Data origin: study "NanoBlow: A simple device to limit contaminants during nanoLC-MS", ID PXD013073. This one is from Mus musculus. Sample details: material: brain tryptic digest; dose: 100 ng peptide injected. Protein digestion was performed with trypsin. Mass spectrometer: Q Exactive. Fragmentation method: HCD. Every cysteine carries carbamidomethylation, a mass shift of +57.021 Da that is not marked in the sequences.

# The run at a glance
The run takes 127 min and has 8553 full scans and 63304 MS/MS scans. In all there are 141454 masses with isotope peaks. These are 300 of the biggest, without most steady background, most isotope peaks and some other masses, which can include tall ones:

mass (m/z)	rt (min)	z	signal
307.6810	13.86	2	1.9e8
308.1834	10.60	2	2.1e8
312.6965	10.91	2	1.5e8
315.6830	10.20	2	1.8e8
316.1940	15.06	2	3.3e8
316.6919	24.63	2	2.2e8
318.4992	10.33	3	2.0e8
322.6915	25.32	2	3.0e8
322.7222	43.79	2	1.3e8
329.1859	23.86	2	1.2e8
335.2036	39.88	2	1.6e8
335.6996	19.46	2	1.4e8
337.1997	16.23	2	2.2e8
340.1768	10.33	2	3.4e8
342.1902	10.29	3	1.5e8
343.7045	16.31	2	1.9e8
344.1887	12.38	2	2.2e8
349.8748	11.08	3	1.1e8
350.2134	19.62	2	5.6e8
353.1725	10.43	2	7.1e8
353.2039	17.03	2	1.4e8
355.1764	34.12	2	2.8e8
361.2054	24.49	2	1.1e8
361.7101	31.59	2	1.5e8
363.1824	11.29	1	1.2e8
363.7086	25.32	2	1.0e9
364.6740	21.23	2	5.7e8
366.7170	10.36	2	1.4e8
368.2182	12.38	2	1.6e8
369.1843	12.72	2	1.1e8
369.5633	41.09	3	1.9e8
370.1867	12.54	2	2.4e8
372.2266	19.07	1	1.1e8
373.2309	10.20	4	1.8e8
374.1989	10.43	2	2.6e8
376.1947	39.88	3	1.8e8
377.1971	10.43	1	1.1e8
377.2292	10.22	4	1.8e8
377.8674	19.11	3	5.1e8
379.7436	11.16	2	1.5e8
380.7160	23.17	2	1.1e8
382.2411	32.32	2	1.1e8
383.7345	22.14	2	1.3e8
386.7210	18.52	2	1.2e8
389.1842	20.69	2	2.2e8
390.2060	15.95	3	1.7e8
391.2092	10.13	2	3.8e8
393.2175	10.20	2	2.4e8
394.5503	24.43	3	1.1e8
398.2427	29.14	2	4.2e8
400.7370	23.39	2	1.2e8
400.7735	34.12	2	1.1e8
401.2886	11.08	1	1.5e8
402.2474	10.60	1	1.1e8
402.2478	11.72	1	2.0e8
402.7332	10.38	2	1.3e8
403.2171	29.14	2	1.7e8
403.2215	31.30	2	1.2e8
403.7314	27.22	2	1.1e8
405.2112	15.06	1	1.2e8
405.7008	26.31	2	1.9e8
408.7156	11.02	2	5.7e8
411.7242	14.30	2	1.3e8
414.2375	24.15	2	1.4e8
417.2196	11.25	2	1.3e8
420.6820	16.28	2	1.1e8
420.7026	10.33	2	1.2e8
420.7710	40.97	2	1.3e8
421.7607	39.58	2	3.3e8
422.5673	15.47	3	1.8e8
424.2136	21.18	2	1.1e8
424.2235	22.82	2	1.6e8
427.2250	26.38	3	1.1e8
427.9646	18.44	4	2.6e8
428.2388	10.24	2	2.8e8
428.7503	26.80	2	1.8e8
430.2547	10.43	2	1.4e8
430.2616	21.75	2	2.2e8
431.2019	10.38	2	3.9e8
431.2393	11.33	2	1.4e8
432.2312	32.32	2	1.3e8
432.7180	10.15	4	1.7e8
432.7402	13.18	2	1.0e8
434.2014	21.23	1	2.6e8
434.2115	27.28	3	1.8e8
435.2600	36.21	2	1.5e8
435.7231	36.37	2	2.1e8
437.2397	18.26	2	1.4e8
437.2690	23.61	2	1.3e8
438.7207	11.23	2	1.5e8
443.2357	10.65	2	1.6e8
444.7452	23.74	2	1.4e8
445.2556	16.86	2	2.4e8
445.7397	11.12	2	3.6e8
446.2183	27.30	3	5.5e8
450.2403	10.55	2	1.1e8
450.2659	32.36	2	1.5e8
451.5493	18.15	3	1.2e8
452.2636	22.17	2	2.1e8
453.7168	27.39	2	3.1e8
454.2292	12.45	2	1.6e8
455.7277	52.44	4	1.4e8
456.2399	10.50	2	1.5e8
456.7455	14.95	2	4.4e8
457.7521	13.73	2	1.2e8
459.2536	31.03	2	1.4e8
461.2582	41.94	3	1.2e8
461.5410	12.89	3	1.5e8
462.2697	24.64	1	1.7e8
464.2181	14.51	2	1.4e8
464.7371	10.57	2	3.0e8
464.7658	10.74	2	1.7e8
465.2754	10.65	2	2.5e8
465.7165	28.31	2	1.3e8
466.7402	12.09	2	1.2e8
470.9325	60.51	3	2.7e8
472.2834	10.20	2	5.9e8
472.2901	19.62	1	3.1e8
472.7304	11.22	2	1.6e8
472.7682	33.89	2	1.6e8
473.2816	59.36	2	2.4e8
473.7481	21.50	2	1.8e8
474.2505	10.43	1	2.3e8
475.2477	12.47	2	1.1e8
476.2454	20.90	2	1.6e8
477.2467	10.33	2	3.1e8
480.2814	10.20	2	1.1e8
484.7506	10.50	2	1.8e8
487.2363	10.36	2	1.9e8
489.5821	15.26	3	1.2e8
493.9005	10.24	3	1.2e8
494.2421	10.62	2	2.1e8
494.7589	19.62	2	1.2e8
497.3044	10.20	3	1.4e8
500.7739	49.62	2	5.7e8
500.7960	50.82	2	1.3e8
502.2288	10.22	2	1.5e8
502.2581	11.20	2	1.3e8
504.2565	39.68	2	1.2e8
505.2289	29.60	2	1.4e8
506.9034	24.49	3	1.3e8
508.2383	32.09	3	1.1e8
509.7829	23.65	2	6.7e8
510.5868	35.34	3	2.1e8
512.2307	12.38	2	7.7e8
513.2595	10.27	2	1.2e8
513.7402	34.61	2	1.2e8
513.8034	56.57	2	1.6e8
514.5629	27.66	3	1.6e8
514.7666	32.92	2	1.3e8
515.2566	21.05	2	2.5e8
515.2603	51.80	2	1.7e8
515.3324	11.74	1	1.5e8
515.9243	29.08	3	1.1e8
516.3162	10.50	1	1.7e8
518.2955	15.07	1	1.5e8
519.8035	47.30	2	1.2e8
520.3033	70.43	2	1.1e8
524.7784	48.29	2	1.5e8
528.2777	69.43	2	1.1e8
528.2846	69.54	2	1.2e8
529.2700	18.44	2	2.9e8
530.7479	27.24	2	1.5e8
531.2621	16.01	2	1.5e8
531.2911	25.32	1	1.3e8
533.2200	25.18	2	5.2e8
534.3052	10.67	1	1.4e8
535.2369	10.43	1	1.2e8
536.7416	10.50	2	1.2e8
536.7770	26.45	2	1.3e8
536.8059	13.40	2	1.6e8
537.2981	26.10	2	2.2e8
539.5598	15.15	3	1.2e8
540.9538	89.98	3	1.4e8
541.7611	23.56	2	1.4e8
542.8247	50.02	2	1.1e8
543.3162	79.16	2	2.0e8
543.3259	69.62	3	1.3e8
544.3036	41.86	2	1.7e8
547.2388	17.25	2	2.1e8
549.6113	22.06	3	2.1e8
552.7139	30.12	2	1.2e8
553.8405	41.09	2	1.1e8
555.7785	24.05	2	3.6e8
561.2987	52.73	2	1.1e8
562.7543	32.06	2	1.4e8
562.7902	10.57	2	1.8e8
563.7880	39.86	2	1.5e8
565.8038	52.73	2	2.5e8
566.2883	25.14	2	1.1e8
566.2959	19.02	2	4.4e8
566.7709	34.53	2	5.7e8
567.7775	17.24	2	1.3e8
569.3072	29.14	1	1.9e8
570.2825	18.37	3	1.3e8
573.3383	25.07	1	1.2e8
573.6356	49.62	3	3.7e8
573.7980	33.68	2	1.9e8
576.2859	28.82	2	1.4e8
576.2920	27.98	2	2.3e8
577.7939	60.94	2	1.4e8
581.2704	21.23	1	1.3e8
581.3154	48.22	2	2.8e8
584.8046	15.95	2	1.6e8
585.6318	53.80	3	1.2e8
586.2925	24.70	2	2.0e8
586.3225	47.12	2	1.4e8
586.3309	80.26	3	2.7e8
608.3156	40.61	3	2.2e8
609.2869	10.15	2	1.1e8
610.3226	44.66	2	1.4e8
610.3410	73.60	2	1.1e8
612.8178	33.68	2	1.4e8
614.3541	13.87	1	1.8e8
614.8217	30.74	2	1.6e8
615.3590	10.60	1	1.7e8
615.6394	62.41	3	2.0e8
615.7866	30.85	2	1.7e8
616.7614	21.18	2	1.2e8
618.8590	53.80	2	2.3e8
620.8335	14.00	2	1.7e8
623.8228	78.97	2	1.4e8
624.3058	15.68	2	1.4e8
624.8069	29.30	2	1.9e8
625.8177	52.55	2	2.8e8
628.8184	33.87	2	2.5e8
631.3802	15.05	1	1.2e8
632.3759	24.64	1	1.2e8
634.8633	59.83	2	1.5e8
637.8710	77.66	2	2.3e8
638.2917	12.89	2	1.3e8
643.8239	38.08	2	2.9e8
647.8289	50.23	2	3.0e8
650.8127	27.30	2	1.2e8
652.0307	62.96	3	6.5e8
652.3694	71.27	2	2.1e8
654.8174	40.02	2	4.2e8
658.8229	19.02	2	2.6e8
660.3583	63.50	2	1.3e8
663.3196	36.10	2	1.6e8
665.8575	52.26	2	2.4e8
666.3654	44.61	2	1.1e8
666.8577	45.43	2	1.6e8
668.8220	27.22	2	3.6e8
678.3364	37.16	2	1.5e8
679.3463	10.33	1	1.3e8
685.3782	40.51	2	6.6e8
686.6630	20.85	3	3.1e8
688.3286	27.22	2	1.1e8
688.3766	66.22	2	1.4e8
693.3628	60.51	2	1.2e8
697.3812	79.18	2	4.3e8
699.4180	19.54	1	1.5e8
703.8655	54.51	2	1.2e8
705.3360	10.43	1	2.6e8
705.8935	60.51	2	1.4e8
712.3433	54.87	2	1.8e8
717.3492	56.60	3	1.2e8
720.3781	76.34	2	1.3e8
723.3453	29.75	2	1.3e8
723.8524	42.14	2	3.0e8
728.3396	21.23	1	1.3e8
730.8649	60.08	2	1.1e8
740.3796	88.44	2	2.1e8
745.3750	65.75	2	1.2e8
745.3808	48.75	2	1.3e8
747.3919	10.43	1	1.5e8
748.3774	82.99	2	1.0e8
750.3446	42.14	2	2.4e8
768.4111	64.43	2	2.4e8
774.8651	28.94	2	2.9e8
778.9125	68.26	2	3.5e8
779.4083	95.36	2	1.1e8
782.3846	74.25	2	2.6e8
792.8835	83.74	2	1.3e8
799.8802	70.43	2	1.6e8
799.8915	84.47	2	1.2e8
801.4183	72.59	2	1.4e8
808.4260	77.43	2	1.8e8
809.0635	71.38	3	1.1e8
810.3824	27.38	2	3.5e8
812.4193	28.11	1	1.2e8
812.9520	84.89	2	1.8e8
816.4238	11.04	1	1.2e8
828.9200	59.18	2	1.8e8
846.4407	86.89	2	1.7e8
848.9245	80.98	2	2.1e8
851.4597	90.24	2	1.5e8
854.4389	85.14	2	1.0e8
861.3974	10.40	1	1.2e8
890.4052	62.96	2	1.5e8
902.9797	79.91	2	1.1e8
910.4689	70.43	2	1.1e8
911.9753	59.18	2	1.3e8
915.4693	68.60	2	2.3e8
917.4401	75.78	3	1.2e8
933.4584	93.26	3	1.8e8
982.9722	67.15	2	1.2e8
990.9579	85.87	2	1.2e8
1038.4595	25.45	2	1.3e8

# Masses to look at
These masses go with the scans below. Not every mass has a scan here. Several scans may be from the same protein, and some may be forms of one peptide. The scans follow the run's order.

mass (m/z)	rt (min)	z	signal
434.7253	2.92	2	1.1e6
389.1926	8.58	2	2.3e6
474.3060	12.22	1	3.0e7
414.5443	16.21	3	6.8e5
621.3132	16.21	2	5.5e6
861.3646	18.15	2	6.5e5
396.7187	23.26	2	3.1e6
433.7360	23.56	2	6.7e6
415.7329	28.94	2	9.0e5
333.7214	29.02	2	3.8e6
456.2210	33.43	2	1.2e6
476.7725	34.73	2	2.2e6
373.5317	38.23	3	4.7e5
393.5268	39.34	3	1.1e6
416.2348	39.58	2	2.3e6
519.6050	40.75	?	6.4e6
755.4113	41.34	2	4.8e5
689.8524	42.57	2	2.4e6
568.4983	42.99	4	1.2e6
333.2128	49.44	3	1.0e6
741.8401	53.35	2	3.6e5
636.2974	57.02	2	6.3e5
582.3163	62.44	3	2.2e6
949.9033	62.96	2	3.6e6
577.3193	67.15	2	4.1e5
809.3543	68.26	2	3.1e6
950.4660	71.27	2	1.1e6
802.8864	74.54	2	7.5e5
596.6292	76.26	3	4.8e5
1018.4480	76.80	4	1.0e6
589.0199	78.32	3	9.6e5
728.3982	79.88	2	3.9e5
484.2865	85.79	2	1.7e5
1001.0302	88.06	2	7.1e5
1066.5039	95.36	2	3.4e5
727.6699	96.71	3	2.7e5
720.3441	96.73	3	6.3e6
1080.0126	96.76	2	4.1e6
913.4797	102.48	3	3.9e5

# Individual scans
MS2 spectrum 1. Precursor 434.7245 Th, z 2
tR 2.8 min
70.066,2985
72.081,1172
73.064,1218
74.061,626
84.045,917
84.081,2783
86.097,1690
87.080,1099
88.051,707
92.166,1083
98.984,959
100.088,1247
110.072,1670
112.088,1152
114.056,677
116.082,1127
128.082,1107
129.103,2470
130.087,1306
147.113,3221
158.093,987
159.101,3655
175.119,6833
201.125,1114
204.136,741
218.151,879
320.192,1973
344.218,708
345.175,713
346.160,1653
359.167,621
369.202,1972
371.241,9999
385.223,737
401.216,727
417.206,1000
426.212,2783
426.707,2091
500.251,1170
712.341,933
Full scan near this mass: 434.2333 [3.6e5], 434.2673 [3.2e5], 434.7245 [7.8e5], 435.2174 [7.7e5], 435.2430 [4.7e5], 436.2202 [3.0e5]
Possible sequences:
1. RIDDGHR (prob. 60%)
2. anything else (prob. 40%)
Fragment annotation: imm(L/I) = 86.097 | imm(H) = 110.072 | imm(R-17) = 112.088 | y1-17 = 158.093 | y1 = 175.119 | y3 = 369.202 | b3 = 385.223 | parent-17(2+) = 426.212 | b4 = 500.251 | y6 = 712.341

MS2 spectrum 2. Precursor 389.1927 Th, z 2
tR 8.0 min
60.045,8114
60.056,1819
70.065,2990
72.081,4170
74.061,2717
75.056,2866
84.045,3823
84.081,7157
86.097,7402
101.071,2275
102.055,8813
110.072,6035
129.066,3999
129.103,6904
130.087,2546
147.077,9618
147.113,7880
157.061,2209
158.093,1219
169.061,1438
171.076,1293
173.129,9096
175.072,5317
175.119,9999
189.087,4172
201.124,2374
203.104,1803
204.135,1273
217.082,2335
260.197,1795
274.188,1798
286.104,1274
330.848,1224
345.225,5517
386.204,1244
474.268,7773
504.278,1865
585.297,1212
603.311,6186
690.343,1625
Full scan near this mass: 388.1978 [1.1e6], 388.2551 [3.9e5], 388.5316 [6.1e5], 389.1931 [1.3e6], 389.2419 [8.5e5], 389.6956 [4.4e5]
Possible sequences:
1. SSEEAVR (prob. 99%)
From: Tubulin polymerization-promoting protein (Tppp, Q7TQD2) (or a close relative)
Fragment annotation: a1 = 60.045 | imm(V) = 72.081 | imm(E-18) = 84.045 | imm(E) = 102.055 | a2 = 147.077 | b2-18 = 157.061 | y1-17 = 158.093 | b2 = 175.072 | y1 = 175.119 | int(SE-28) = 189.087 | int(SE) = 217.082 | y2 = 274.188 | b3-18 = 286.104 | y3 = 345.225 | y4 = 474.268 | y5-18 = 585.297 | y5 = 603.311 | y6 = 690.343

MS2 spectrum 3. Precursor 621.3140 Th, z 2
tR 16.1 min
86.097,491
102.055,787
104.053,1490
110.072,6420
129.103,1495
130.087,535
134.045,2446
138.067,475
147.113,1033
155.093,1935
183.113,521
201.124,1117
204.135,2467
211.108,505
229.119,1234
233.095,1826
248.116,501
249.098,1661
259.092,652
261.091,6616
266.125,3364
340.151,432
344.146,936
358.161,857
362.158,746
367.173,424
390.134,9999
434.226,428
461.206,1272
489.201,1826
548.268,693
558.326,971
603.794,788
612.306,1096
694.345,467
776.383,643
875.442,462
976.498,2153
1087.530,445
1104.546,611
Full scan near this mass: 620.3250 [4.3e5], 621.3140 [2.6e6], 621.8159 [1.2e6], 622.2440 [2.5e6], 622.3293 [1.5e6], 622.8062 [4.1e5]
Possible sequences:
1. HQTVLDNTEGK (prob. 99%)
From: Serotransferrin (Tf, Q921I1)
Fragment annotation: imm(L/I) = 86.097 | imm(E) = 102.055 | imm(H) = 110.072 | y1-18 = 129.103 | y1-17 = 130.087 | y1 = 147.113 | y2 = 204.135 | b2-18 = 248.116 | b2-17 = 249.098 | b2 = 266.125 | b3 = 367.173 | y4 = 434.226 | y5 = 548.268 | parent-18(2+) = 612.306 | y7 = 776.383 | y8 = 875.442 | y9 = 976.498 | y10-17 = 1087.530 | y10 = 1104.546

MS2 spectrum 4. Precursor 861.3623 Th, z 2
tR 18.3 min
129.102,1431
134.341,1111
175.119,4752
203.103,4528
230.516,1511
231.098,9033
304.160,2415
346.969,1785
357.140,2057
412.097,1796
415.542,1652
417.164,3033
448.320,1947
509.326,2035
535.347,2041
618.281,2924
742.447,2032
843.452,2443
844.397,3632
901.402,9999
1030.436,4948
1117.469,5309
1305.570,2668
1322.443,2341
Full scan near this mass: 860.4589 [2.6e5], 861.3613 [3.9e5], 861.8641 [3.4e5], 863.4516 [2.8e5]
Possible sequences:
1. TEADSTSEGPEDEAQR (prob. 90%)
From: Inverted formin-2 (Inf2, Q0GNC1)
Fragment annotation: y1 = 175.119 | a2 = 203.103 | b2 = 231.098 | b4 = 417.164 | y5 = 618.281 | y8 = 901.402 | y9 = 1030.436 | y10 = 1117.469 | y12 = 1305.570

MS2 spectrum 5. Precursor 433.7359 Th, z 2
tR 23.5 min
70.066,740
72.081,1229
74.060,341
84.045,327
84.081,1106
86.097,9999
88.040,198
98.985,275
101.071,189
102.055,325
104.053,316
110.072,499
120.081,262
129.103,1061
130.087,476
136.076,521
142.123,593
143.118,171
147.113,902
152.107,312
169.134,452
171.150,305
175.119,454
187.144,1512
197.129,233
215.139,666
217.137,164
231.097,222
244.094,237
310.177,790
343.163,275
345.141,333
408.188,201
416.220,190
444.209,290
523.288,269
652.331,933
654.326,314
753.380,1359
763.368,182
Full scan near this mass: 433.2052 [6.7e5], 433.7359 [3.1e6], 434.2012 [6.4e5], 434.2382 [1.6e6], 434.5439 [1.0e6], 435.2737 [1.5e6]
Possible sequences:
1. LTENVYK (prob. 99%)
From: BAR/IMD domain-containing adapter protein 2 (Baiap2, Q8BKX1)
Fragment annotation: imm(V) = 72.081 | imm(T) = 74.060 | imm(E-18) = 84.045 | imm(K-17) = 84.081 | imm(L/I) = 86.097 | imm(E) = 102.055 | y1-18 = 129.103 | y1-17 = 130.087 | imm(Y) = 136.076 | y1 = 147.113 | a2 = 187.144 | b2-18 = 197.129 | b2 = 215.139 | int(TE) = 231.097 | int(EN) = 244.094 | y2 = 310.177 | int(ENV) = 343.163 | int(TEN) = 345.141 | int(TENV) = 444.209 | y4 = 523.288 | y5 = 652.331 | y6 = 753.380

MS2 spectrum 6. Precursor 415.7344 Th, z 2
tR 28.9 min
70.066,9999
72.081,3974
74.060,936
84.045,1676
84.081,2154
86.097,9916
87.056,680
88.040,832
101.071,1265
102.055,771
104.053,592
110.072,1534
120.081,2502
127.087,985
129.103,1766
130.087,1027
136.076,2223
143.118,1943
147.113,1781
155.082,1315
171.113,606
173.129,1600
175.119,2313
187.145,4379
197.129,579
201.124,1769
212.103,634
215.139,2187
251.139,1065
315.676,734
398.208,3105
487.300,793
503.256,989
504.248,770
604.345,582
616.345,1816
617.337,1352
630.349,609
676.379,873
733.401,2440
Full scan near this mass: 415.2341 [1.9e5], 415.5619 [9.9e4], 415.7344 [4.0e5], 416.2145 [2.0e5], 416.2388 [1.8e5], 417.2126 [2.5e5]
Possible sequences:
1. PGGPVFTR (prob. 60%)
2. anything else (prob. 40%)
From: Dedicator of cytokinesis protein 9 (Dock9, Q8BIK4), if the peptide is right
Fragment annotation: imm(P) = 70.066 | imm(V) = 72.081 | imm(T) = 74.060 | imm(F) = 120.081 | a2 = 127.087 | b2 = 155.082 | y1 = 175.119 | b3 = 212.103 | y6 = 676.379 | y7 = 733.401

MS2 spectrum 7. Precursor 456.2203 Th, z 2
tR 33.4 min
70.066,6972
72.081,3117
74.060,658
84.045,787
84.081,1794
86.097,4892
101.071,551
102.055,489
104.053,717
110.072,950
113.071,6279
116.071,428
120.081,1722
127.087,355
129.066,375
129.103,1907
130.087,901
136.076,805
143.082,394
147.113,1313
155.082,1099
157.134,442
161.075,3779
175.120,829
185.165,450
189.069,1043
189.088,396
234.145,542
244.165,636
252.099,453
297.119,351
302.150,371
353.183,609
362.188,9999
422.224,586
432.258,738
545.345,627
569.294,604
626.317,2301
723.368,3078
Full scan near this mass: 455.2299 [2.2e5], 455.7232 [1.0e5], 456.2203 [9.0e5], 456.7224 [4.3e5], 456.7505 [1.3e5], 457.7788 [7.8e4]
Possible sequences:
1. GMPGFSTSK (prob. 99%)
From: Isovaleryl-CoA dehydrogenase, mitochondrial (Ivd, Q9JHI5)
Fragment annotation: imm(P) = 70.066 | imm(T) = 74.060 | imm(K-17) = 84.081 | imm(M) = 104.053 | imm(F) = 120.081 | int(PG-28) = 127.087 | y1-18 = 129.103 | y1-17 = 130.087 | y1 = 147.113 | int(PG) = 155.082 | a2 = 161.075 | b2 = 189.069 | int(ST) = 189.088 | y2 = 234.145 | int(PGF) = 302.150 | y7-18(2+) = 353.183 | y7(2+) = 362.188 | y4 = 422.224 | y5 = 569.294 | y6 = 626.317 | y7 = 723.368

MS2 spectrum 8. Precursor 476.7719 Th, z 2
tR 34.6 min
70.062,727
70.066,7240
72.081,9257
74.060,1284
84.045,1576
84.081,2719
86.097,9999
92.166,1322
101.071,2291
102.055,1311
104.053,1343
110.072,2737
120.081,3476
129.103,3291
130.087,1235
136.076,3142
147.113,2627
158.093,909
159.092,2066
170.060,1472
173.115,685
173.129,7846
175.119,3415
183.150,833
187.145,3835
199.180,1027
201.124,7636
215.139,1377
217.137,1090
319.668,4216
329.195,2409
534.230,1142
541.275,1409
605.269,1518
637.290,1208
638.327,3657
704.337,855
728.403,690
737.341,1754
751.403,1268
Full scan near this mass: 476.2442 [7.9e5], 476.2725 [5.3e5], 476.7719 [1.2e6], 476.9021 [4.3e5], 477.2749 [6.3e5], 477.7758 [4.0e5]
Possible sequences: no peptide assigned

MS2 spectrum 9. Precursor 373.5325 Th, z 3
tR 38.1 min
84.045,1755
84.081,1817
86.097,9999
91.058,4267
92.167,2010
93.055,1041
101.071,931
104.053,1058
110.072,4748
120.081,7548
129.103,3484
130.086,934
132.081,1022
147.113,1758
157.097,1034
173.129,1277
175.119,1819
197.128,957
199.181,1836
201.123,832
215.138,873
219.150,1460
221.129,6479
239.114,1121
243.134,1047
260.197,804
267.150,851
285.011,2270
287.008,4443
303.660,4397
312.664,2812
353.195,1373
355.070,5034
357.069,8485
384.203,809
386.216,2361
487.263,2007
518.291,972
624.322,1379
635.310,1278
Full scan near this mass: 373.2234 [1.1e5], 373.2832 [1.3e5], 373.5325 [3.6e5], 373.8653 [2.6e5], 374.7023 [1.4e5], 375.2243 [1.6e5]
Possible sequences:
1. TFFVHTPNR (prob. 99%)
From: 3-phosphoinositide-dependent protein kinase 1 (Pdpk1, Q9Z2A0)
Fragment annotation: imm(H) = 110.072 | imm(F) = 120.081 | y1 = 175.119 | a2 = 221.129 | y5-18(2+) = 303.660 | y5(2+) = 312.664 | y6-18(2+) = 353.195 | int(FVH) = 384.203 | y3 = 386.216 | y4 = 487.263 | y5 = 624.322

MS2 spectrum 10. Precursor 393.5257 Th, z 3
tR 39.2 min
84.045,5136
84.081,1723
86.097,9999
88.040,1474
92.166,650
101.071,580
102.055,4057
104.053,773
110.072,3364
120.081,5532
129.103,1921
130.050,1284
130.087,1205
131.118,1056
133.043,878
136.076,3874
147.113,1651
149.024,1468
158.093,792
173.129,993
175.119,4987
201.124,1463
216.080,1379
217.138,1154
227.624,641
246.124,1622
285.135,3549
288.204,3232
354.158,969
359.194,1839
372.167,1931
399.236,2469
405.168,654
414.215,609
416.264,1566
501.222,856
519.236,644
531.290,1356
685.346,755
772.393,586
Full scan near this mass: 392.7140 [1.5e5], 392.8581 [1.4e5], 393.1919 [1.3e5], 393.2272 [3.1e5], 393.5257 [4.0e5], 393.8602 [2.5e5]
Possible sequences:
1. FHSFEDQLR (prob. 99%)
From: OCIA domain-containing protein 2 (Ociad2, Q9D8W7)
Fragment annotation: imm(E-18) = 84.045 | imm(L/I) = 86.097 | imm(D) = 88.040 | imm(Q) = 101.071 | imm(E) = 102.055 | imm(H) = 110.072 | imm(F) = 120.081 | y1-17 = 158.093 | y1 = 175.119 | b2 = 285.135 | y2 = 288.204 | b3-18 = 354.158 | b3 = 372.167 | y3-17 = 399.236 | y3 = 416.264 | b4-18 = 501.222 | b4 = 519.236 | y4 = 531.290

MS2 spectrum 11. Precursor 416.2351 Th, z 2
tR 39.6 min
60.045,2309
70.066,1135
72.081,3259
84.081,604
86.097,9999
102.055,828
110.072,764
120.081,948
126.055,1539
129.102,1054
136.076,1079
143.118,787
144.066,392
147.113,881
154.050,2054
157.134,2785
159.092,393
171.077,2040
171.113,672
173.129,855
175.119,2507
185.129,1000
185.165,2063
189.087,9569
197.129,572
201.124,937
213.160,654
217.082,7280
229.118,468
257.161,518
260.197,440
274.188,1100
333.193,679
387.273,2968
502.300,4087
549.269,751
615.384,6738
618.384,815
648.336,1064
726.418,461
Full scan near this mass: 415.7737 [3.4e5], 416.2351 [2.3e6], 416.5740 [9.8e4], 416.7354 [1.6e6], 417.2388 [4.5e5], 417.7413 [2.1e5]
Possible sequences:
1. SELDIVR (prob. 99%)
From: TOM1-like protein 2 (Tom1l2, Q5SRX1)
Fragment annotation: a1 = 60.045 | imm(V) = 72.081 | imm(L/I) = 86.097 | imm(E) = 102.055 | y1 = 175.119 | int(IV-28) = 185.165 | a2 = 189.087 | int(LD-28) = 201.124 | int(IV) = 213.160 | b2 = 217.082 | int(LD) = 229.118 | y2-17 = 257.161 | y2 = 274.188 | y3 = 387.273 | y4 = 502.300 | y5 = 615.384 | y6-18 = 726.418

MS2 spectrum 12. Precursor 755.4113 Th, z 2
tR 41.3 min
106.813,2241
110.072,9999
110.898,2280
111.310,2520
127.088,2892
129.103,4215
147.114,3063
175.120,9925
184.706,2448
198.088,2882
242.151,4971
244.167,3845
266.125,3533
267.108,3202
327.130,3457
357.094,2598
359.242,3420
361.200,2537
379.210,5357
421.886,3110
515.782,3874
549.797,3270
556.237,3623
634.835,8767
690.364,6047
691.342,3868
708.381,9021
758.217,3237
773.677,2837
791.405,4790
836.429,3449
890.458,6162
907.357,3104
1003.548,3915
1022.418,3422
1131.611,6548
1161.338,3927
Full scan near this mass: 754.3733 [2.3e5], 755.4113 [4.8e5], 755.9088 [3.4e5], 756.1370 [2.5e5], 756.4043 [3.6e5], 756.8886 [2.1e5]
Possible sequences:
1. LQHQLVSTEDALR (prob. 99%)
From: CAP-Gly domain-containing linker protein 2 (Clip2, Q9Z0H8)
Fragment annotation: imm(H) = 110.072 | y1 = 175.120 | b2 = 242.151 | int(QH) = 266.125 | y3 = 359.242 | b3-18 = 361.200 | b3 = 379.210 | y11(2+) = 634.835 | y8 = 890.458 | y9 = 1003.548 | y10 = 1131.611

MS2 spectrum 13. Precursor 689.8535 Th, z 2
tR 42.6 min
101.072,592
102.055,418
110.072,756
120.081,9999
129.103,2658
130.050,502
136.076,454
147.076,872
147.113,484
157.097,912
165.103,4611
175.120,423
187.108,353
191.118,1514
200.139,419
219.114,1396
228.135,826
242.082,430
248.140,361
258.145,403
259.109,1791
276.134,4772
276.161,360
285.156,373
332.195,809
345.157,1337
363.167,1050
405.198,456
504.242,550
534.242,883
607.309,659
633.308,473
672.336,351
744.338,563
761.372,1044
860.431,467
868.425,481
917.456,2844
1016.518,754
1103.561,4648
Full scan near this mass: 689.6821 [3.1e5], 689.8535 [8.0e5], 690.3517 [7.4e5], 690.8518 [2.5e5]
Possible sequences:
1. FQSVGVQVEEEK (prob. 99%)
From: Disks large-associated protein 1 (Dlgap1, Q9D415)
Fragment annotation: imm(Q) = 101.072 | imm(E) = 102.055 | imm(F) = 120.081 | y1-18 = 129.103 | y1 = 147.113 | int(VG) = 157.097 | int(SV) = 187.108 | int(VQ-28) = 200.139 | int(VQ) = 228.135 | a2 = 248.140 | y2-18 = 258.145 | b2-17 = 259.109 | b2 = 276.134 | int(GVQ) = 285.156 | b3-18 = 345.157 | b3 = 363.167 | y3 = 405.198 | y4 = 534.242 | y11-18(2+) = 607.309 | y5 = 633.308 | y6-17 = 744.338 | y6 = 761.372 | y7 = 860.431 | y8 = 917.456 | y9 = 1016.518 | y10 = 1103.561

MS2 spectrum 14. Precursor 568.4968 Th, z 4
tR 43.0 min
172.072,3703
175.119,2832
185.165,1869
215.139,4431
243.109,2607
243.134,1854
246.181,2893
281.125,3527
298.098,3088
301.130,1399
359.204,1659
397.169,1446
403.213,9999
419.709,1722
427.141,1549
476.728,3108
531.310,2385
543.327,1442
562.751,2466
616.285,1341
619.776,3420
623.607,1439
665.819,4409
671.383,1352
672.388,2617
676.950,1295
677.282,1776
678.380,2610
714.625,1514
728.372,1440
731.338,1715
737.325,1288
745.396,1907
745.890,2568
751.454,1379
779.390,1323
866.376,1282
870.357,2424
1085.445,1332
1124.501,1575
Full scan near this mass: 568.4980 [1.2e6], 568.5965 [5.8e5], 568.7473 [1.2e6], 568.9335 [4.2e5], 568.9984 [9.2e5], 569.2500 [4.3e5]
Possible sequences:
1. LECHVCAYNGDNCFKPMR (prob. 99%)
From: Ly-6/neurotoxin-like protein 1 (Lynx1, P0DP60)
Fragment annotation: int(NG) = 172.072 | y1 = 175.119 | a2 = 215.139 | b2 = 243.134 | int(CH) = 298.098 | int(CHV) = 397.169 | y3 = 403.213 | y6(2+) = 419.709 | int(ECH) = 427.141 | y7(2+) = 476.728 | y4 = 531.310 | y9(2+) = 562.751 | y10(2+) = 619.776 | y15(3+) = 623.607 | y16(3+) = 676.950 | y16(3+) 13C = 677.282 | y5 = 678.380 | y14(2+) = 866.376 | b7 = 870.357 | y9 = 1124.501

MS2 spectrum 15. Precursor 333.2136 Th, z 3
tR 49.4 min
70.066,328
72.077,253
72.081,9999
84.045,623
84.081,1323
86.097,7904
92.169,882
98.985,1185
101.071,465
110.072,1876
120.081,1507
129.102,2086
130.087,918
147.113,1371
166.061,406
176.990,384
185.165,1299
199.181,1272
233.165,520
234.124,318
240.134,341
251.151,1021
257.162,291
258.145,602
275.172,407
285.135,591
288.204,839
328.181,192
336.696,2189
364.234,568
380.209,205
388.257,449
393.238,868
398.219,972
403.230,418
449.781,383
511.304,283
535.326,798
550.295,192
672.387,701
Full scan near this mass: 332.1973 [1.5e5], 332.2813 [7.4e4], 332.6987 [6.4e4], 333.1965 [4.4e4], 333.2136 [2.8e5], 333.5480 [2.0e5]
Possible sequences:
1. VLLHFIQK (prob. 99%)
From: Prostamide/prostaglandin F synthase (Prxl2b, Q9DB60)
Fragment annotation: imm(V) = 72.081 | imm(Q-17) = 84.045 | imm(K-17) = 84.081 | imm(L/I) = 86.097 | imm(Q) = 101.071 | imm(H) = 110.072 | imm(F) = 120.081 | y1-18 = 129.102 | y1-17 = 130.087 | y1 = 147.113 | a2 = 185.165 | int(LH) = 251.151 | y2-18 = 257.162 | y2-17 = 258.145 | y2 = 275.172 | int(HF) = 285.135 | y5-17(2+) = 328.181 | y5(2+) = 336.696 | int(LLH) = 364.234 | y3 = 388.257 | y6(2+) = 393.238 | int(LHF) = 398.219 | y7(2+) = 449.781 | int(LLHF) = 511.304 | y4 = 535.326 | y5 = 672.387

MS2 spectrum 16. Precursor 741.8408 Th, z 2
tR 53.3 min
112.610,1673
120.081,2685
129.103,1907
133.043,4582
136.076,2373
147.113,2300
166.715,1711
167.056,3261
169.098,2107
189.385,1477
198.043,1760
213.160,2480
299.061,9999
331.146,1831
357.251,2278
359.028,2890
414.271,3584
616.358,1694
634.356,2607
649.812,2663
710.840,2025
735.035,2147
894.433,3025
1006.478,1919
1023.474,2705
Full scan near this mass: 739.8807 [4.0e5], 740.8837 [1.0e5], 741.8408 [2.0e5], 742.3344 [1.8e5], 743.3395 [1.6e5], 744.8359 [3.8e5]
Possible sequences:
1. LGCEEMEGYGPLK (prob. 99%)
From: 3-phosphoinositide-dependent protein kinase 1 (Pdpk1, Q9Z2A0)
Fragment annotation: y1-18 = 129.103 | imm(C(cam)) = 133.043 | imm(Y) = 136.076 | y1 = 147.113 | b3 = 331.146 | y3 = 357.251 | y4 = 414.271 | y6 = 634.356 | y8 = 894.433 | y9 = 1023.474

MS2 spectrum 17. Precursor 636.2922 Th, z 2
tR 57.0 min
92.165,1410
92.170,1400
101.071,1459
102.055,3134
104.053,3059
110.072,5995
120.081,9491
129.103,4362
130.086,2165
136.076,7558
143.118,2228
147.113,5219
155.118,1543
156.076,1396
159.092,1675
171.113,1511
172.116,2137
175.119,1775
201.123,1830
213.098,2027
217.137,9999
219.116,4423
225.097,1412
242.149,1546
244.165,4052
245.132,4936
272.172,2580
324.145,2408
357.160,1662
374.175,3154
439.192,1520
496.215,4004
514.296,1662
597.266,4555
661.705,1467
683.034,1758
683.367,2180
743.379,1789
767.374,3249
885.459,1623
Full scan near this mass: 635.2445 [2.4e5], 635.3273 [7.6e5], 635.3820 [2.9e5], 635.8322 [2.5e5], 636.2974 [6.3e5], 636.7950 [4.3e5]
Possible sequences:
1. MLEMGITGPEGH (prob. 99%)
From: Dihydropyrimidinase-related protein 3 (Dpysl3, Q62188)
Fragment annotation: imm(E) = 102.055 | imm(M) = 104.053 | imm(H) = 110.072 | y1 = 156.076 | y2 = 213.098 | a2 = 217.137 | b2 = 245.132 | b3 = 374.175 | y4 = 439.192 | y5 = 496.215 | y6 = 597.266 | y8 = 767.374

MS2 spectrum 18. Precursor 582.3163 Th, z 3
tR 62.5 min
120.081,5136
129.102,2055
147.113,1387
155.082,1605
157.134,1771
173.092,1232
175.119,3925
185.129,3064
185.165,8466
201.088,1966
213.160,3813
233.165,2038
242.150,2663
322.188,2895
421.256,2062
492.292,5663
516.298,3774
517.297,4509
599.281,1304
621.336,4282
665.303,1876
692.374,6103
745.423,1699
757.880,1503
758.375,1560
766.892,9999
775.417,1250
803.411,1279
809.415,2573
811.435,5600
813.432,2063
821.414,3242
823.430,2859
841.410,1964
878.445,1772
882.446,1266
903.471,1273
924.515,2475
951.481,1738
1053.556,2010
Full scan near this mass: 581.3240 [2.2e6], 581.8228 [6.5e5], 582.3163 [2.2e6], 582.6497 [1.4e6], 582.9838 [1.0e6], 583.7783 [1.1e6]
Possible sequences:
1. VLSRPEELEAEAVFR (prob. 99%)
From: Dihydropyrimidinase-related protein 3 (Dpysl3, Q62188)
Fragment annotation: imm(F) = 120.081 | int(EA-28) = 173.092 | y1 = 175.119 | a2 = 185.165 | int(EA) = 201.088 | b2 = 213.160 | y2 = 322.188 | y3 = 421.256 | y4 = 492.292 | y5 = 621.336 | y6 = 692.374 | y13-18(2+) = 757.880 | y13-17(2+) = 758.375 | y13(2+) = 766.892 | y7-18 = 803.411 | b7 = 811.435 | y7 = 821.414 | y14(2+) = 823.430 | b8 = 924.515 | b9 = 1053.556

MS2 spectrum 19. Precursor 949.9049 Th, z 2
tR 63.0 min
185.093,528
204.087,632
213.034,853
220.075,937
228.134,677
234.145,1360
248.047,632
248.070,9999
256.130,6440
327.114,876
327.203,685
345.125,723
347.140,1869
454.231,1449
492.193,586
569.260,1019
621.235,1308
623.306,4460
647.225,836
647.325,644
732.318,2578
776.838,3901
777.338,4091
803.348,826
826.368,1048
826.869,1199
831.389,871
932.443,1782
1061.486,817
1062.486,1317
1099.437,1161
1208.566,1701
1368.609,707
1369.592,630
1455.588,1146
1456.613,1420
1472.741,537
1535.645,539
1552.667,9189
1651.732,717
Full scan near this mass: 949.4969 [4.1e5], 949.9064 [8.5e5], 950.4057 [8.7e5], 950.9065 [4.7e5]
Possible sequences:
1. SCVPSCFETVYDGYSK (prob. 99%)
From: Ly-6/neurotoxin-like protein 1 (Lynx1, P0DP60)
Fragment annotation: int(PS) = 185.093 | a2 = 220.075 | y2 = 234.145 | b2 = 248.070 | int(PSC-18) = 327.114 | int(PSC) = 345.125 | b3 = 347.140 | y4 = 454.231 | int(PSCF) = 492.193 | y5 = 569.260 | int(PSCFE) = 621.235 | y6 = 732.318 | y13(2+) = 776.838 | y13(2+) 13C = 777.338 | y14(2+) = 826.368 | y14(2+) 13C = 826.869 | y7 = 831.389 | y8 = 932.443 | y9 = 1061.486 | y10 = 1208.566 | y13-17 = 1535.645 | y13 = 1552.667 | y14 = 1651.732

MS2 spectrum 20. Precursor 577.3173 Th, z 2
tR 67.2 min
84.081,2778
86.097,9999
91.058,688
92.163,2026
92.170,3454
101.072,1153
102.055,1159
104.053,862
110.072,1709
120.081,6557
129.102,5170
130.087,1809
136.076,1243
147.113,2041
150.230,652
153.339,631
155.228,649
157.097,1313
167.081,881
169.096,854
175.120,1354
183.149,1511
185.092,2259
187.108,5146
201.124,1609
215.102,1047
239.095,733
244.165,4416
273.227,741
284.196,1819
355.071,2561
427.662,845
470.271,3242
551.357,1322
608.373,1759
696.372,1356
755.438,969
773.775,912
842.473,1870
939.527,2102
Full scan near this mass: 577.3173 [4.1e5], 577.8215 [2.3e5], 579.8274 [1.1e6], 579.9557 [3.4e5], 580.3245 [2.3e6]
Possible sequences:
1. DVPSFGPPIPK (prob. 99%)
From: Signal-induced proliferation-associated 1-like protein 1 (Sipa1l1, Q8C0T5)
Fragment annotation: imm(K-17) = 84.081 | imm(L/I) = 86.097 | imm(F) = 120.081 | y1-18 = 129.102 | y1-17 = 130.087 | y1 = 147.113 | int(PS-28) = 157.097 | int(PS-18) = 167.081 | int(PS) = 185.092 | a2 = 187.108 | b2 = 215.102 | y2 = 244.165 | y9(2+) = 470.271 | y5 = 551.357 | y6 = 608.373 | y7 = 755.438 | y8 = 842.473 | y9 = 939.527

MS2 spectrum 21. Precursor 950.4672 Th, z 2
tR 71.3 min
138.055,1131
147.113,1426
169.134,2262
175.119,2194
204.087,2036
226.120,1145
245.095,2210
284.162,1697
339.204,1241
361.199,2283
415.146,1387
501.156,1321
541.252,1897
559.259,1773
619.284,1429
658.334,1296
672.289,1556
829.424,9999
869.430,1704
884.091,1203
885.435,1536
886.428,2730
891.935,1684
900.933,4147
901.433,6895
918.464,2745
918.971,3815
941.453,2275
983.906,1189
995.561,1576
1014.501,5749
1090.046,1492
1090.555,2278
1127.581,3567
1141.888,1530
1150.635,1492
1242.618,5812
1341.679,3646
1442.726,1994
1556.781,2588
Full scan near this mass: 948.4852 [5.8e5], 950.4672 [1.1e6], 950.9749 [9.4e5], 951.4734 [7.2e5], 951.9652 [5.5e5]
Possible sequences:
1. VPM(ox)NTVDLGQPIEEWR (prob. 99%)
From: Synaptotagmin-2 (Syt2, P46097)
Fragment annotation: a2 = 169.134 | y1 = 175.119 | int(QP) = 226.120 | int(PM(ox)) = 245.095 | int(QPI) = 339.204 | y2 = 361.199 | b5-18 = 541.252 | b5 = 559.259 | y4 = 619.284 | b6 = 658.334 | y6 = 829.424 | b8 = 886.428 | y15-18(2+) = 891.935 | y15(2+) = 900.933 | y15(2+) 13C = 901.433 | parent-64(2+) = 918.464 | parent-64(2+) 13C = 918.971 | parent-18(2+) = 941.453 | y8 = 1014.501 | y9 = 1127.581 | y10 = 1242.618 | y11 = 1341.679 | y12 = 1442.726 | y13 = 1556.781

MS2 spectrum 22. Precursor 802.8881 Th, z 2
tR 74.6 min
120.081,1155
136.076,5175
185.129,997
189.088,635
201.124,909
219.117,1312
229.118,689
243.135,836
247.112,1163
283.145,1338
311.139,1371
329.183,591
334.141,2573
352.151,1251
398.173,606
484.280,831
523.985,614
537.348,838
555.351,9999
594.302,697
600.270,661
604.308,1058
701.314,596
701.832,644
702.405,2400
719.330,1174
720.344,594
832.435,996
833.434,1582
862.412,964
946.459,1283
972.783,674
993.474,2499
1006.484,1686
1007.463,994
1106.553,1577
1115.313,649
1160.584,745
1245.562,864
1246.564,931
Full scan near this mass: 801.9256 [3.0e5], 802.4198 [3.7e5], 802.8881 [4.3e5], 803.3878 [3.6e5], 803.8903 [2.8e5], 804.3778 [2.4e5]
Possible sequences:
1. TSYFLCYDPPTIK (prob. 99%)
From: Glucose 1,6-bisphosphate synthase (Pgm2l1, Q8CAA7)
Fragment annotation: imm(F) = 120.081 | imm(Y) = 136.076 | b2 = 189.088 | int(YF-28) = 283.145 | int(YF) = 311.139 | b3-18 = 334.141 | b3 = 352.151 | int(SYF) = 398.173 | y5 = 555.351 | y7 = 833.434 | y8 = 993.474 | y9 = 1106.553
Likely interfering peptide: LAVEALSSLDGDLSGR/2 at m/z 801.93, with b2 = 185.129 | b5 = 484.280 | y6 = 604.308 | y7 = 719.330 | y10 = 1006.484

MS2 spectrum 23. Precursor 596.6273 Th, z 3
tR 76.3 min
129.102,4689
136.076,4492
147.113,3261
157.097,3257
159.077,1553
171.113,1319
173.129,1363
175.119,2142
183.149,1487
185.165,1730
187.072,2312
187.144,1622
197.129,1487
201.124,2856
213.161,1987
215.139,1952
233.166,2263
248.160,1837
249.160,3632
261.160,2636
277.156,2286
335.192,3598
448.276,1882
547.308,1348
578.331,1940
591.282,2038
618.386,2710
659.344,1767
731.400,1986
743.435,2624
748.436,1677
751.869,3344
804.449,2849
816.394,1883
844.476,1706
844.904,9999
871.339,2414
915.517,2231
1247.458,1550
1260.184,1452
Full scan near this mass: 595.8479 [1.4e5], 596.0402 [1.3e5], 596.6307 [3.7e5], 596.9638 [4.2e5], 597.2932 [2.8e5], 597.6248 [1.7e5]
Possible sequences:
1. VGEGFEETLGEAVISTK, carrying a sodium ion in place of a proton (+21.982 Da) at an undetermined site (prob. 60%)
2. VGEGFEETLGEAVLSTK and a sodium ion in place of a proton (+21.982 Da), position not fixed by the fragments (prob. 30%)
Leucine and isoleucine cannot be told apart here.
From: Alpha-internexin (Ina, P46660)
Fragment annotation (first sequence): a2 = 129.102 | y1 = 147.113 | b2 = 157.097 | int(GE-28) = 159.077 | int(LG) = 171.113 | int(IS-28) = 173.129 | int(VI-28) = 185.165 | int(GE) = 187.072 | int(TL-28) = 187.144 | int(TL-18) = 197.129 | int(IS) = 201.124 | int(VI) = 213.161 | int(TL) = 215.139 | y2 = 248.160 | y3 = 335.192 | y4 = 448.276 | y6 = 618.386 | y14(2+) = 751.869 | y8 = 804.449 | y15(2+) = 816.394 | y16(2+) = 844.904 | b8 = 871.339

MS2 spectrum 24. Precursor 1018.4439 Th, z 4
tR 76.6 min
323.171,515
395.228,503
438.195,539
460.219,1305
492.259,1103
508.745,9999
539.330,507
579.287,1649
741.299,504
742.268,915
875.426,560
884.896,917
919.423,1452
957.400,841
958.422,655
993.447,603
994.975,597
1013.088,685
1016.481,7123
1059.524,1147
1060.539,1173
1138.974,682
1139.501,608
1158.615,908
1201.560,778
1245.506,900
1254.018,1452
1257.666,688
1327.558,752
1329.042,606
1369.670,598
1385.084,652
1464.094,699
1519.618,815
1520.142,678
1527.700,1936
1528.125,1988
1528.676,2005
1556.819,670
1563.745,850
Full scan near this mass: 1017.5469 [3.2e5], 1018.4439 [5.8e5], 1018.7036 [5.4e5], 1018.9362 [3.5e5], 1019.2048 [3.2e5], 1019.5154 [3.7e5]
Possible sequences:
1. DNSGSHGSPTSGMLHGVFFSCNTEFN(deam)TGQPPQDSPYGR (prob. 80%)
2. DNSGSHGSPTSGMLHGVFFSCNTEFNTGQPPQDSPYGR at M+1 (prob. 5%)
3. anything else (prob. 15%)
The extra dalton could be deamidation or an isotope peak.
From: Phytanoyl-CoA hydroxylase-interacting protein (Phyhip, Q8K0S0)
Fragment annotation (first sequence): int(QPP) = 323.171 | int(PPQD) = 438.195 | y8(2+) = 460.219 | y4 = 492.259 | y9(2+) = 508.745 | y5 = 579.287 | b8 = 742.268 | b18(2+) = 884.896 | y8 = 919.423 | b27(3+) = 957.400 | b19(2+) = 958.422 | y9 = 1016.481 | b22(2+) = 1138.974 | y31(3+) = 1139.501 | y11 = 1201.560 | b24-17(2+) = 1245.506 | b24(2+) = 1254.018 | b25(2+) = 1327.558 | b26(2+) = 1385.084 | b28(2+) = 1464.094 | b29-17(2+) = 1519.618 | b29(2+) = 1528.125

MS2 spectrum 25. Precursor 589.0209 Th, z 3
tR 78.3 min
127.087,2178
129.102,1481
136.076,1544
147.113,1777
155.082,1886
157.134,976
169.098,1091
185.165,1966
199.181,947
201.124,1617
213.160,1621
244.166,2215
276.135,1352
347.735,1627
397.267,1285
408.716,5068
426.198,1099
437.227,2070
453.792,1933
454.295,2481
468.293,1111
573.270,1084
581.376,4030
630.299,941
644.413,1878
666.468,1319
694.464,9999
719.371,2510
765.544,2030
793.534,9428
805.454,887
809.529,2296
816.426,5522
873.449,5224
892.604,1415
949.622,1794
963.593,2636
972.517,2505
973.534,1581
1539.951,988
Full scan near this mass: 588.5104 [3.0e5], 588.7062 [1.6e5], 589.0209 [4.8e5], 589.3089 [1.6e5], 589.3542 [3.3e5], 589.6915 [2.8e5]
Possible sequences:
1. RPTILLVVGPAEQFPK (prob. 99%)
From: Isoform 4 of Mitochondrial adenyl nucleotide antiporter SLC25A25 (Slc25a25, A2ASZ8-4)
Fragment annotation: int(GP-28) = 127.087 | y1-18 = 129.102 | y1 = 147.113 | int(GP) = 155.082 | int(PA) = 169.098 | int(LV-28) = 185.165 | int(LV) = 213.160 | y2 = 244.166 | int(QF) = 276.135 | b6(2+) = 347.735 | b7(2+) = 397.267 | y7(2+) = 408.716 | int(PAEQ) = 426.198 | y8(2+) = 437.227 | b4 = 468.293 | int(PAEQF) = 573.270 | b5 = 581.376 | a6 = 666.468 | b6 = 694.464 | y6 = 719.371 | b7 = 793.534 | y7 = 816.426 | y8 = 873.449 | b8 = 892.604 | b9 = 949.622 | y9 = 972.517

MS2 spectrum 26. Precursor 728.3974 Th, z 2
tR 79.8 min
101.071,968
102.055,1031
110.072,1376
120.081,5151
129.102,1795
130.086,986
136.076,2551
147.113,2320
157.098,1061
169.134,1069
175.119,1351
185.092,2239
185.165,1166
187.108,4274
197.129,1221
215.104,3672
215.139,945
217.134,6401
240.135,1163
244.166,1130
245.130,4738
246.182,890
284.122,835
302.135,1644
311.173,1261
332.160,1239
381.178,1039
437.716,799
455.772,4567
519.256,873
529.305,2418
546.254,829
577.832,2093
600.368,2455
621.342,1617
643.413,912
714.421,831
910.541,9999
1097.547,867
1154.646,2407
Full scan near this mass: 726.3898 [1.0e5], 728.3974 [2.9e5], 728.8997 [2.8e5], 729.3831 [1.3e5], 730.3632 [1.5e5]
Possible sequences:
1. DVSPFPVNPGSIVK (prob. 99%)
From: Dedicator of cytokinesis protein 9 (Dock9, Q8BIK4)
Fragment annotation: imm(F) = 120.081 | y1-18 = 129.102 | y1-17 = 130.086 | y1 = 147.113 | int(SP-28) = 157.098 | int(PV-28) = 169.134 | int(SP) = 185.092 | a2 = 187.108 | int(PV) = 197.129 | b2 = 215.104 | int(PF-28) = 217.134 | int(PF) = 245.130 | y2 = 246.182 | b3-18 = 284.122 | b3 = 302.135 | int(PVN) = 311.173 | int(SPF) = 332.160 | b4-18 = 381.178 | y9(2+) = 455.772 | y10(2+) = 529.305 | b5 = 546.254 | y11(2+) = 577.832 | y6 = 600.368 | y12(2+) = 621.342 | y7 = 714.421 | y9 = 910.541 | b11 = 1097.547 | y11 = 1154.646

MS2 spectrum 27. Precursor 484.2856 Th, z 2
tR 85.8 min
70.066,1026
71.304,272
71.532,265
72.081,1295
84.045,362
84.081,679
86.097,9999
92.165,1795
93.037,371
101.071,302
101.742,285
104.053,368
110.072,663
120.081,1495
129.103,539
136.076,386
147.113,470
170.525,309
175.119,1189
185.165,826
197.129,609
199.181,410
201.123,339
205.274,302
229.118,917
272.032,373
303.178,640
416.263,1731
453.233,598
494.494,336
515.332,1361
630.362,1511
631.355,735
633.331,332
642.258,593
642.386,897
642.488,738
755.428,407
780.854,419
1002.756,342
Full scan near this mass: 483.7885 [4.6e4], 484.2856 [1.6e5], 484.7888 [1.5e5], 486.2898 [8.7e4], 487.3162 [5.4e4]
Possible sequences:
1. (pyro)-QLLDVLQR (prob. 99%)
From: Diacylglycerol lipase-alpha (Dagla, Q6WQJ1)
Fragment annotation: imm(V) = 72.081 | a1 = 84.045 | imm(L/I) = 86.097 | imm(Q) = 101.071 | y1 = 175.119 | a2 = 197.129 | int(LD-28) = 201.123 | int(LD) = 229.118 | y2 = 303.178 | y3 = 416.263 | b4 = 453.233 | y4 = 515.332 | y5 = 630.362

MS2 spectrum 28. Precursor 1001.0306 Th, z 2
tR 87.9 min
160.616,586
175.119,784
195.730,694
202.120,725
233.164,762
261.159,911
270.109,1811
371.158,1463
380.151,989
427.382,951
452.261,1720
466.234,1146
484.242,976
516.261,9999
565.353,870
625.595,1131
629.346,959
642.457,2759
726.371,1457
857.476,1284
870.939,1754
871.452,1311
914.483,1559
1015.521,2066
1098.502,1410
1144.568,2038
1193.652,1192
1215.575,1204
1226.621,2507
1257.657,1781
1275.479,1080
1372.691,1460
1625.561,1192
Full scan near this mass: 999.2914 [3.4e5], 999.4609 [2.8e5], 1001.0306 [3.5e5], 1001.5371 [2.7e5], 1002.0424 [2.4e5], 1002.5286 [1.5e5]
Possible sequences:
1. IFPGDTILETGEVIPPM(ox)R (prob. 99%)
From: NADH dehydrogenase [ubiquinone] 1 beta subcomplex subunit 6 (Ndufb6, Q3UIU2)
Fragment annotation: y1 = 175.119 | a2 = 233.164 | b2 = 261.159 | int(PGD) = 270.109 | int(PGDT) = 371.158 | y4-64 = 452.261 | int(PGDTI) = 484.242 | y4 = 516.261 | y5 = 629.346 | b7-18 = 726.371 | b8 = 857.476 | y16(2+) = 870.939 | y8 = 914.483 | y9 = 1015.521 | b11 = 1144.568 | y11-64 = 1193.652 | y11 = 1257.657 | b13 = 1372.691

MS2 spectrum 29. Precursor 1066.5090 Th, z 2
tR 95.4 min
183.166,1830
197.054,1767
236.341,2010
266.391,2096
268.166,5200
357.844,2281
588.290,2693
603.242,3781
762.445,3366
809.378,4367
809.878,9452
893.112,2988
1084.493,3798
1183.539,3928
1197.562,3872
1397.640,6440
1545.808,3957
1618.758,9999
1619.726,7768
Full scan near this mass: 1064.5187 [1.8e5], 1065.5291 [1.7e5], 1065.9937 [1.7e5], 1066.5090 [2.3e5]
Possible sequences: unknown

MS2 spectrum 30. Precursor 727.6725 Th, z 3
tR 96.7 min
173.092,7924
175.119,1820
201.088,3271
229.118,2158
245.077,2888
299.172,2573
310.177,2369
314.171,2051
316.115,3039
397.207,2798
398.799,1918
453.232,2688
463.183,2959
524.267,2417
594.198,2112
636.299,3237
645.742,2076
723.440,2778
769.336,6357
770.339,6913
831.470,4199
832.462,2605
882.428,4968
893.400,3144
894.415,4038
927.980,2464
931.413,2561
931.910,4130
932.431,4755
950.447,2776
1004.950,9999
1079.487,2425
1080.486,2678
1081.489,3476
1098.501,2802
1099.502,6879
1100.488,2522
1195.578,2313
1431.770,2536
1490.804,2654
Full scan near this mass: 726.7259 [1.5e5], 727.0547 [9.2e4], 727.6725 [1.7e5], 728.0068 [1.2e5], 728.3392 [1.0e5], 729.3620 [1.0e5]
Possible sequences:
1. TAFDEAIAELDTLNEESYK plus a sodium ion in place of a proton (+21.982 Da), site not determined (prob. 40%)
2. anything else (prob. 60%)
From: 14-3-3 protein beta/alpha (Ywhab, Q9CQV8), if the peptide is right
Fragment annotation: b2 = 173.092 | y2 = 310.177 | int(EAI) = 314.171 | y3 = 397.207 | y6 = 769.336 | b7 = 770.339 | y7 = 882.428 | y16(2+) = 931.413 | y16(2+) 13C = 931.910 | y17(2+) = 1004.950 | y9-18 = 1080.486 | y9-17 = 1081.489 | y9 = 1098.501

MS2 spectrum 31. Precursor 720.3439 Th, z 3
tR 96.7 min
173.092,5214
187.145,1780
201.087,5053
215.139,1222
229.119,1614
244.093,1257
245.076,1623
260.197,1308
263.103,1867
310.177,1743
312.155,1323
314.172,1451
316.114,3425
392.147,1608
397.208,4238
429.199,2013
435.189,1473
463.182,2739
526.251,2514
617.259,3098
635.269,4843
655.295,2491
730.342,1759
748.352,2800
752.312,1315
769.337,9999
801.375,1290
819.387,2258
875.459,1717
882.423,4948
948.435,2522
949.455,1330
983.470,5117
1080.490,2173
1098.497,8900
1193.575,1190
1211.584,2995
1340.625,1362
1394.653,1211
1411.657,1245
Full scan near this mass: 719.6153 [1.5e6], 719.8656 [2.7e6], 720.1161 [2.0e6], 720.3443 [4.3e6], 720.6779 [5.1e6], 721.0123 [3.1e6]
Possible sequences:
1. TAFDEAIAELDTLNEESYK (prob. 99%)
From: 14-3-3 protein beta/alpha (Ywhab, Q9CQV8)
Fragment annotation: b2 = 173.092 | int(TL-28) = 187.145 | int(EA) = 201.087 | int(TL) = 215.139 | int(LD) = 229.119 | int(NE) = 244.093 | int(DE) = 245.076 | int(FD) = 263.103 | y2 = 310.177 | int(EAI) = 314.172 | int(DEA) = 316.114 | int(FDE) = 392.147 | y3 = 397.208 | int(DEAI) = 429.199 | b4 = 435.189 | int(AFDE) = 463.182 | y4 = 526.251 | b6-18 = 617.259 | b6 = 635.269 | y5 = 655.295 | b7-18 = 730.342 | b7 = 748.352 | y6-17 = 752.312 | y6 = 769.337 | b8-18 = 801.375 | b8 = 819.387 | y7 = 882.423 | b9 = 948.435 | y8 = 983.470 | y9-18 = 1080.490 | y9 = 1098.497 | y10-18 = 1193.575 | y10 = 1211.584 | y11 = 1340.625 | y12 = 1411.657

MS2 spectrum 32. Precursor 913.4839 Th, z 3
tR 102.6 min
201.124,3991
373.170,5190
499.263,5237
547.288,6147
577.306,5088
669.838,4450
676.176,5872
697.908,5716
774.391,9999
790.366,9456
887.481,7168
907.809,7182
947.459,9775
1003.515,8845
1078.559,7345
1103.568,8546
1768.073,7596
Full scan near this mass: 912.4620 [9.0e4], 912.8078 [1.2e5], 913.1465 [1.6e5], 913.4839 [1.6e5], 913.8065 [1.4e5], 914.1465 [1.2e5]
Possible sequences: none found

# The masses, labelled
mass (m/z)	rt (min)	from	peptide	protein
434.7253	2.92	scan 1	RIDDGHR (uncertain)	-
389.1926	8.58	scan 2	SSEEAVR	Tppp (or a close relative)
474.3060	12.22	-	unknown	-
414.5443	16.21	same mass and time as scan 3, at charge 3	HQTVLDNTEGK	Tf
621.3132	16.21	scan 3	HQTVLDNTEGK	Tf
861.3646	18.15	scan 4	TEADSTSEGPEDEAQR	Inf2
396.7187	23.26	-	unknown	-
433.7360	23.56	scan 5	LTENVYK	Baiap2
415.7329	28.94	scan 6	PGGPVFTR (uncertain)	Dock9, if the peptide is right
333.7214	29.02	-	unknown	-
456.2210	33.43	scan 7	GMPGFSTSK	Ivd
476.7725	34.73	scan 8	unknown	-
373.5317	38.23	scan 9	TFFVHTPNR	Pdpk1
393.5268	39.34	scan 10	FHSFEDQLR	Ociad2
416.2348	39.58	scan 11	SELDIVR	Tom1l2
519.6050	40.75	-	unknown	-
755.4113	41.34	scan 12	LQHQLVSTEDALR	Clip2
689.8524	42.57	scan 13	FQSVGVQVEEEK	Dlgap1
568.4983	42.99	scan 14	LECHVCAYNGDNCFKPMR	Lynx1
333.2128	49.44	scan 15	VLLHFIQK	Prxl2b
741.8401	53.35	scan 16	LGCEEMEGYGPLK	Pdpk1
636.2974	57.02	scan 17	MLEMGITGPEGH	Dpysl3
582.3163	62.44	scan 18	VLSRPEELEAEAVFR	Dpysl3
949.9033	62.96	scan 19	SCVPSCFETVYDGYSK	Lynx1
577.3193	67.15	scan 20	DVPSFGPPIPK	Sipa1l1
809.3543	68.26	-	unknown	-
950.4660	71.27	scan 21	VPM(ox)NTVDLGQPIEEWR	Syt2
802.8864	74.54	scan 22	TSYFLCYDPPTIK	Pgm2l1
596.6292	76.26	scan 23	VGEGFEETLGEAVISTK, carrying a sodium ion in place of a proton (+21.982 Da) at an undetermined site (I or L uncertain)	Ina
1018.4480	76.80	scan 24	DNSGSHGSPTSGMLHGVFFSCNTEFN(deam)TGQPPQDSPYGR (uncertain)	Phyhip
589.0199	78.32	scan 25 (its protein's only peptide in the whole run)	RPTILLVVGPAEQFPK	Slc25a25 (rests on one peptide)
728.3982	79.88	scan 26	DVSPFPVNPGSIVK	Dock9
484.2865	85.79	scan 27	(pyro)-QLLDVLQR	Dagla
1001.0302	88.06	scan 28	IFPGDTILETGEVIPPM(ox)R	Ndufb6
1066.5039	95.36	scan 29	unknown	-
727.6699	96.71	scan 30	TAFDEAIAELDTLNEESYK with a sodium ion in place of a proton (+21.982 Da); the site is not settled (only a guess)	Ywhab, if the peptide is right
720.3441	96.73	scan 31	TAFDEAIAELDTLNEESYK	Ywhab
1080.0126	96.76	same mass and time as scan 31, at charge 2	TAFDEAIAELDTLNEESYK	Ywhab
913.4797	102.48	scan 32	unknown	-

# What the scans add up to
- Scans 9 and 16: 2 peptides of 3-phosphoinositide-dependent protein kinase 1 (Pdpk1, Q9Z2A0). These scans cover residues 328-340 and 516-524 of its 559 residues.
- Scans 14 and 19: 2 peptides of Ly-6/neurotoxin-like protein 1 (Lynx1, P0DP60). These scans cover residues 21-38 and 63-78 of its 116 residues.
- Scans 17 and 18: 2 peptides of Dihydropyrimidinase-related protein 3 (Dpysl3, Q62188). These scans cover residues 212-238 of its 570 residues.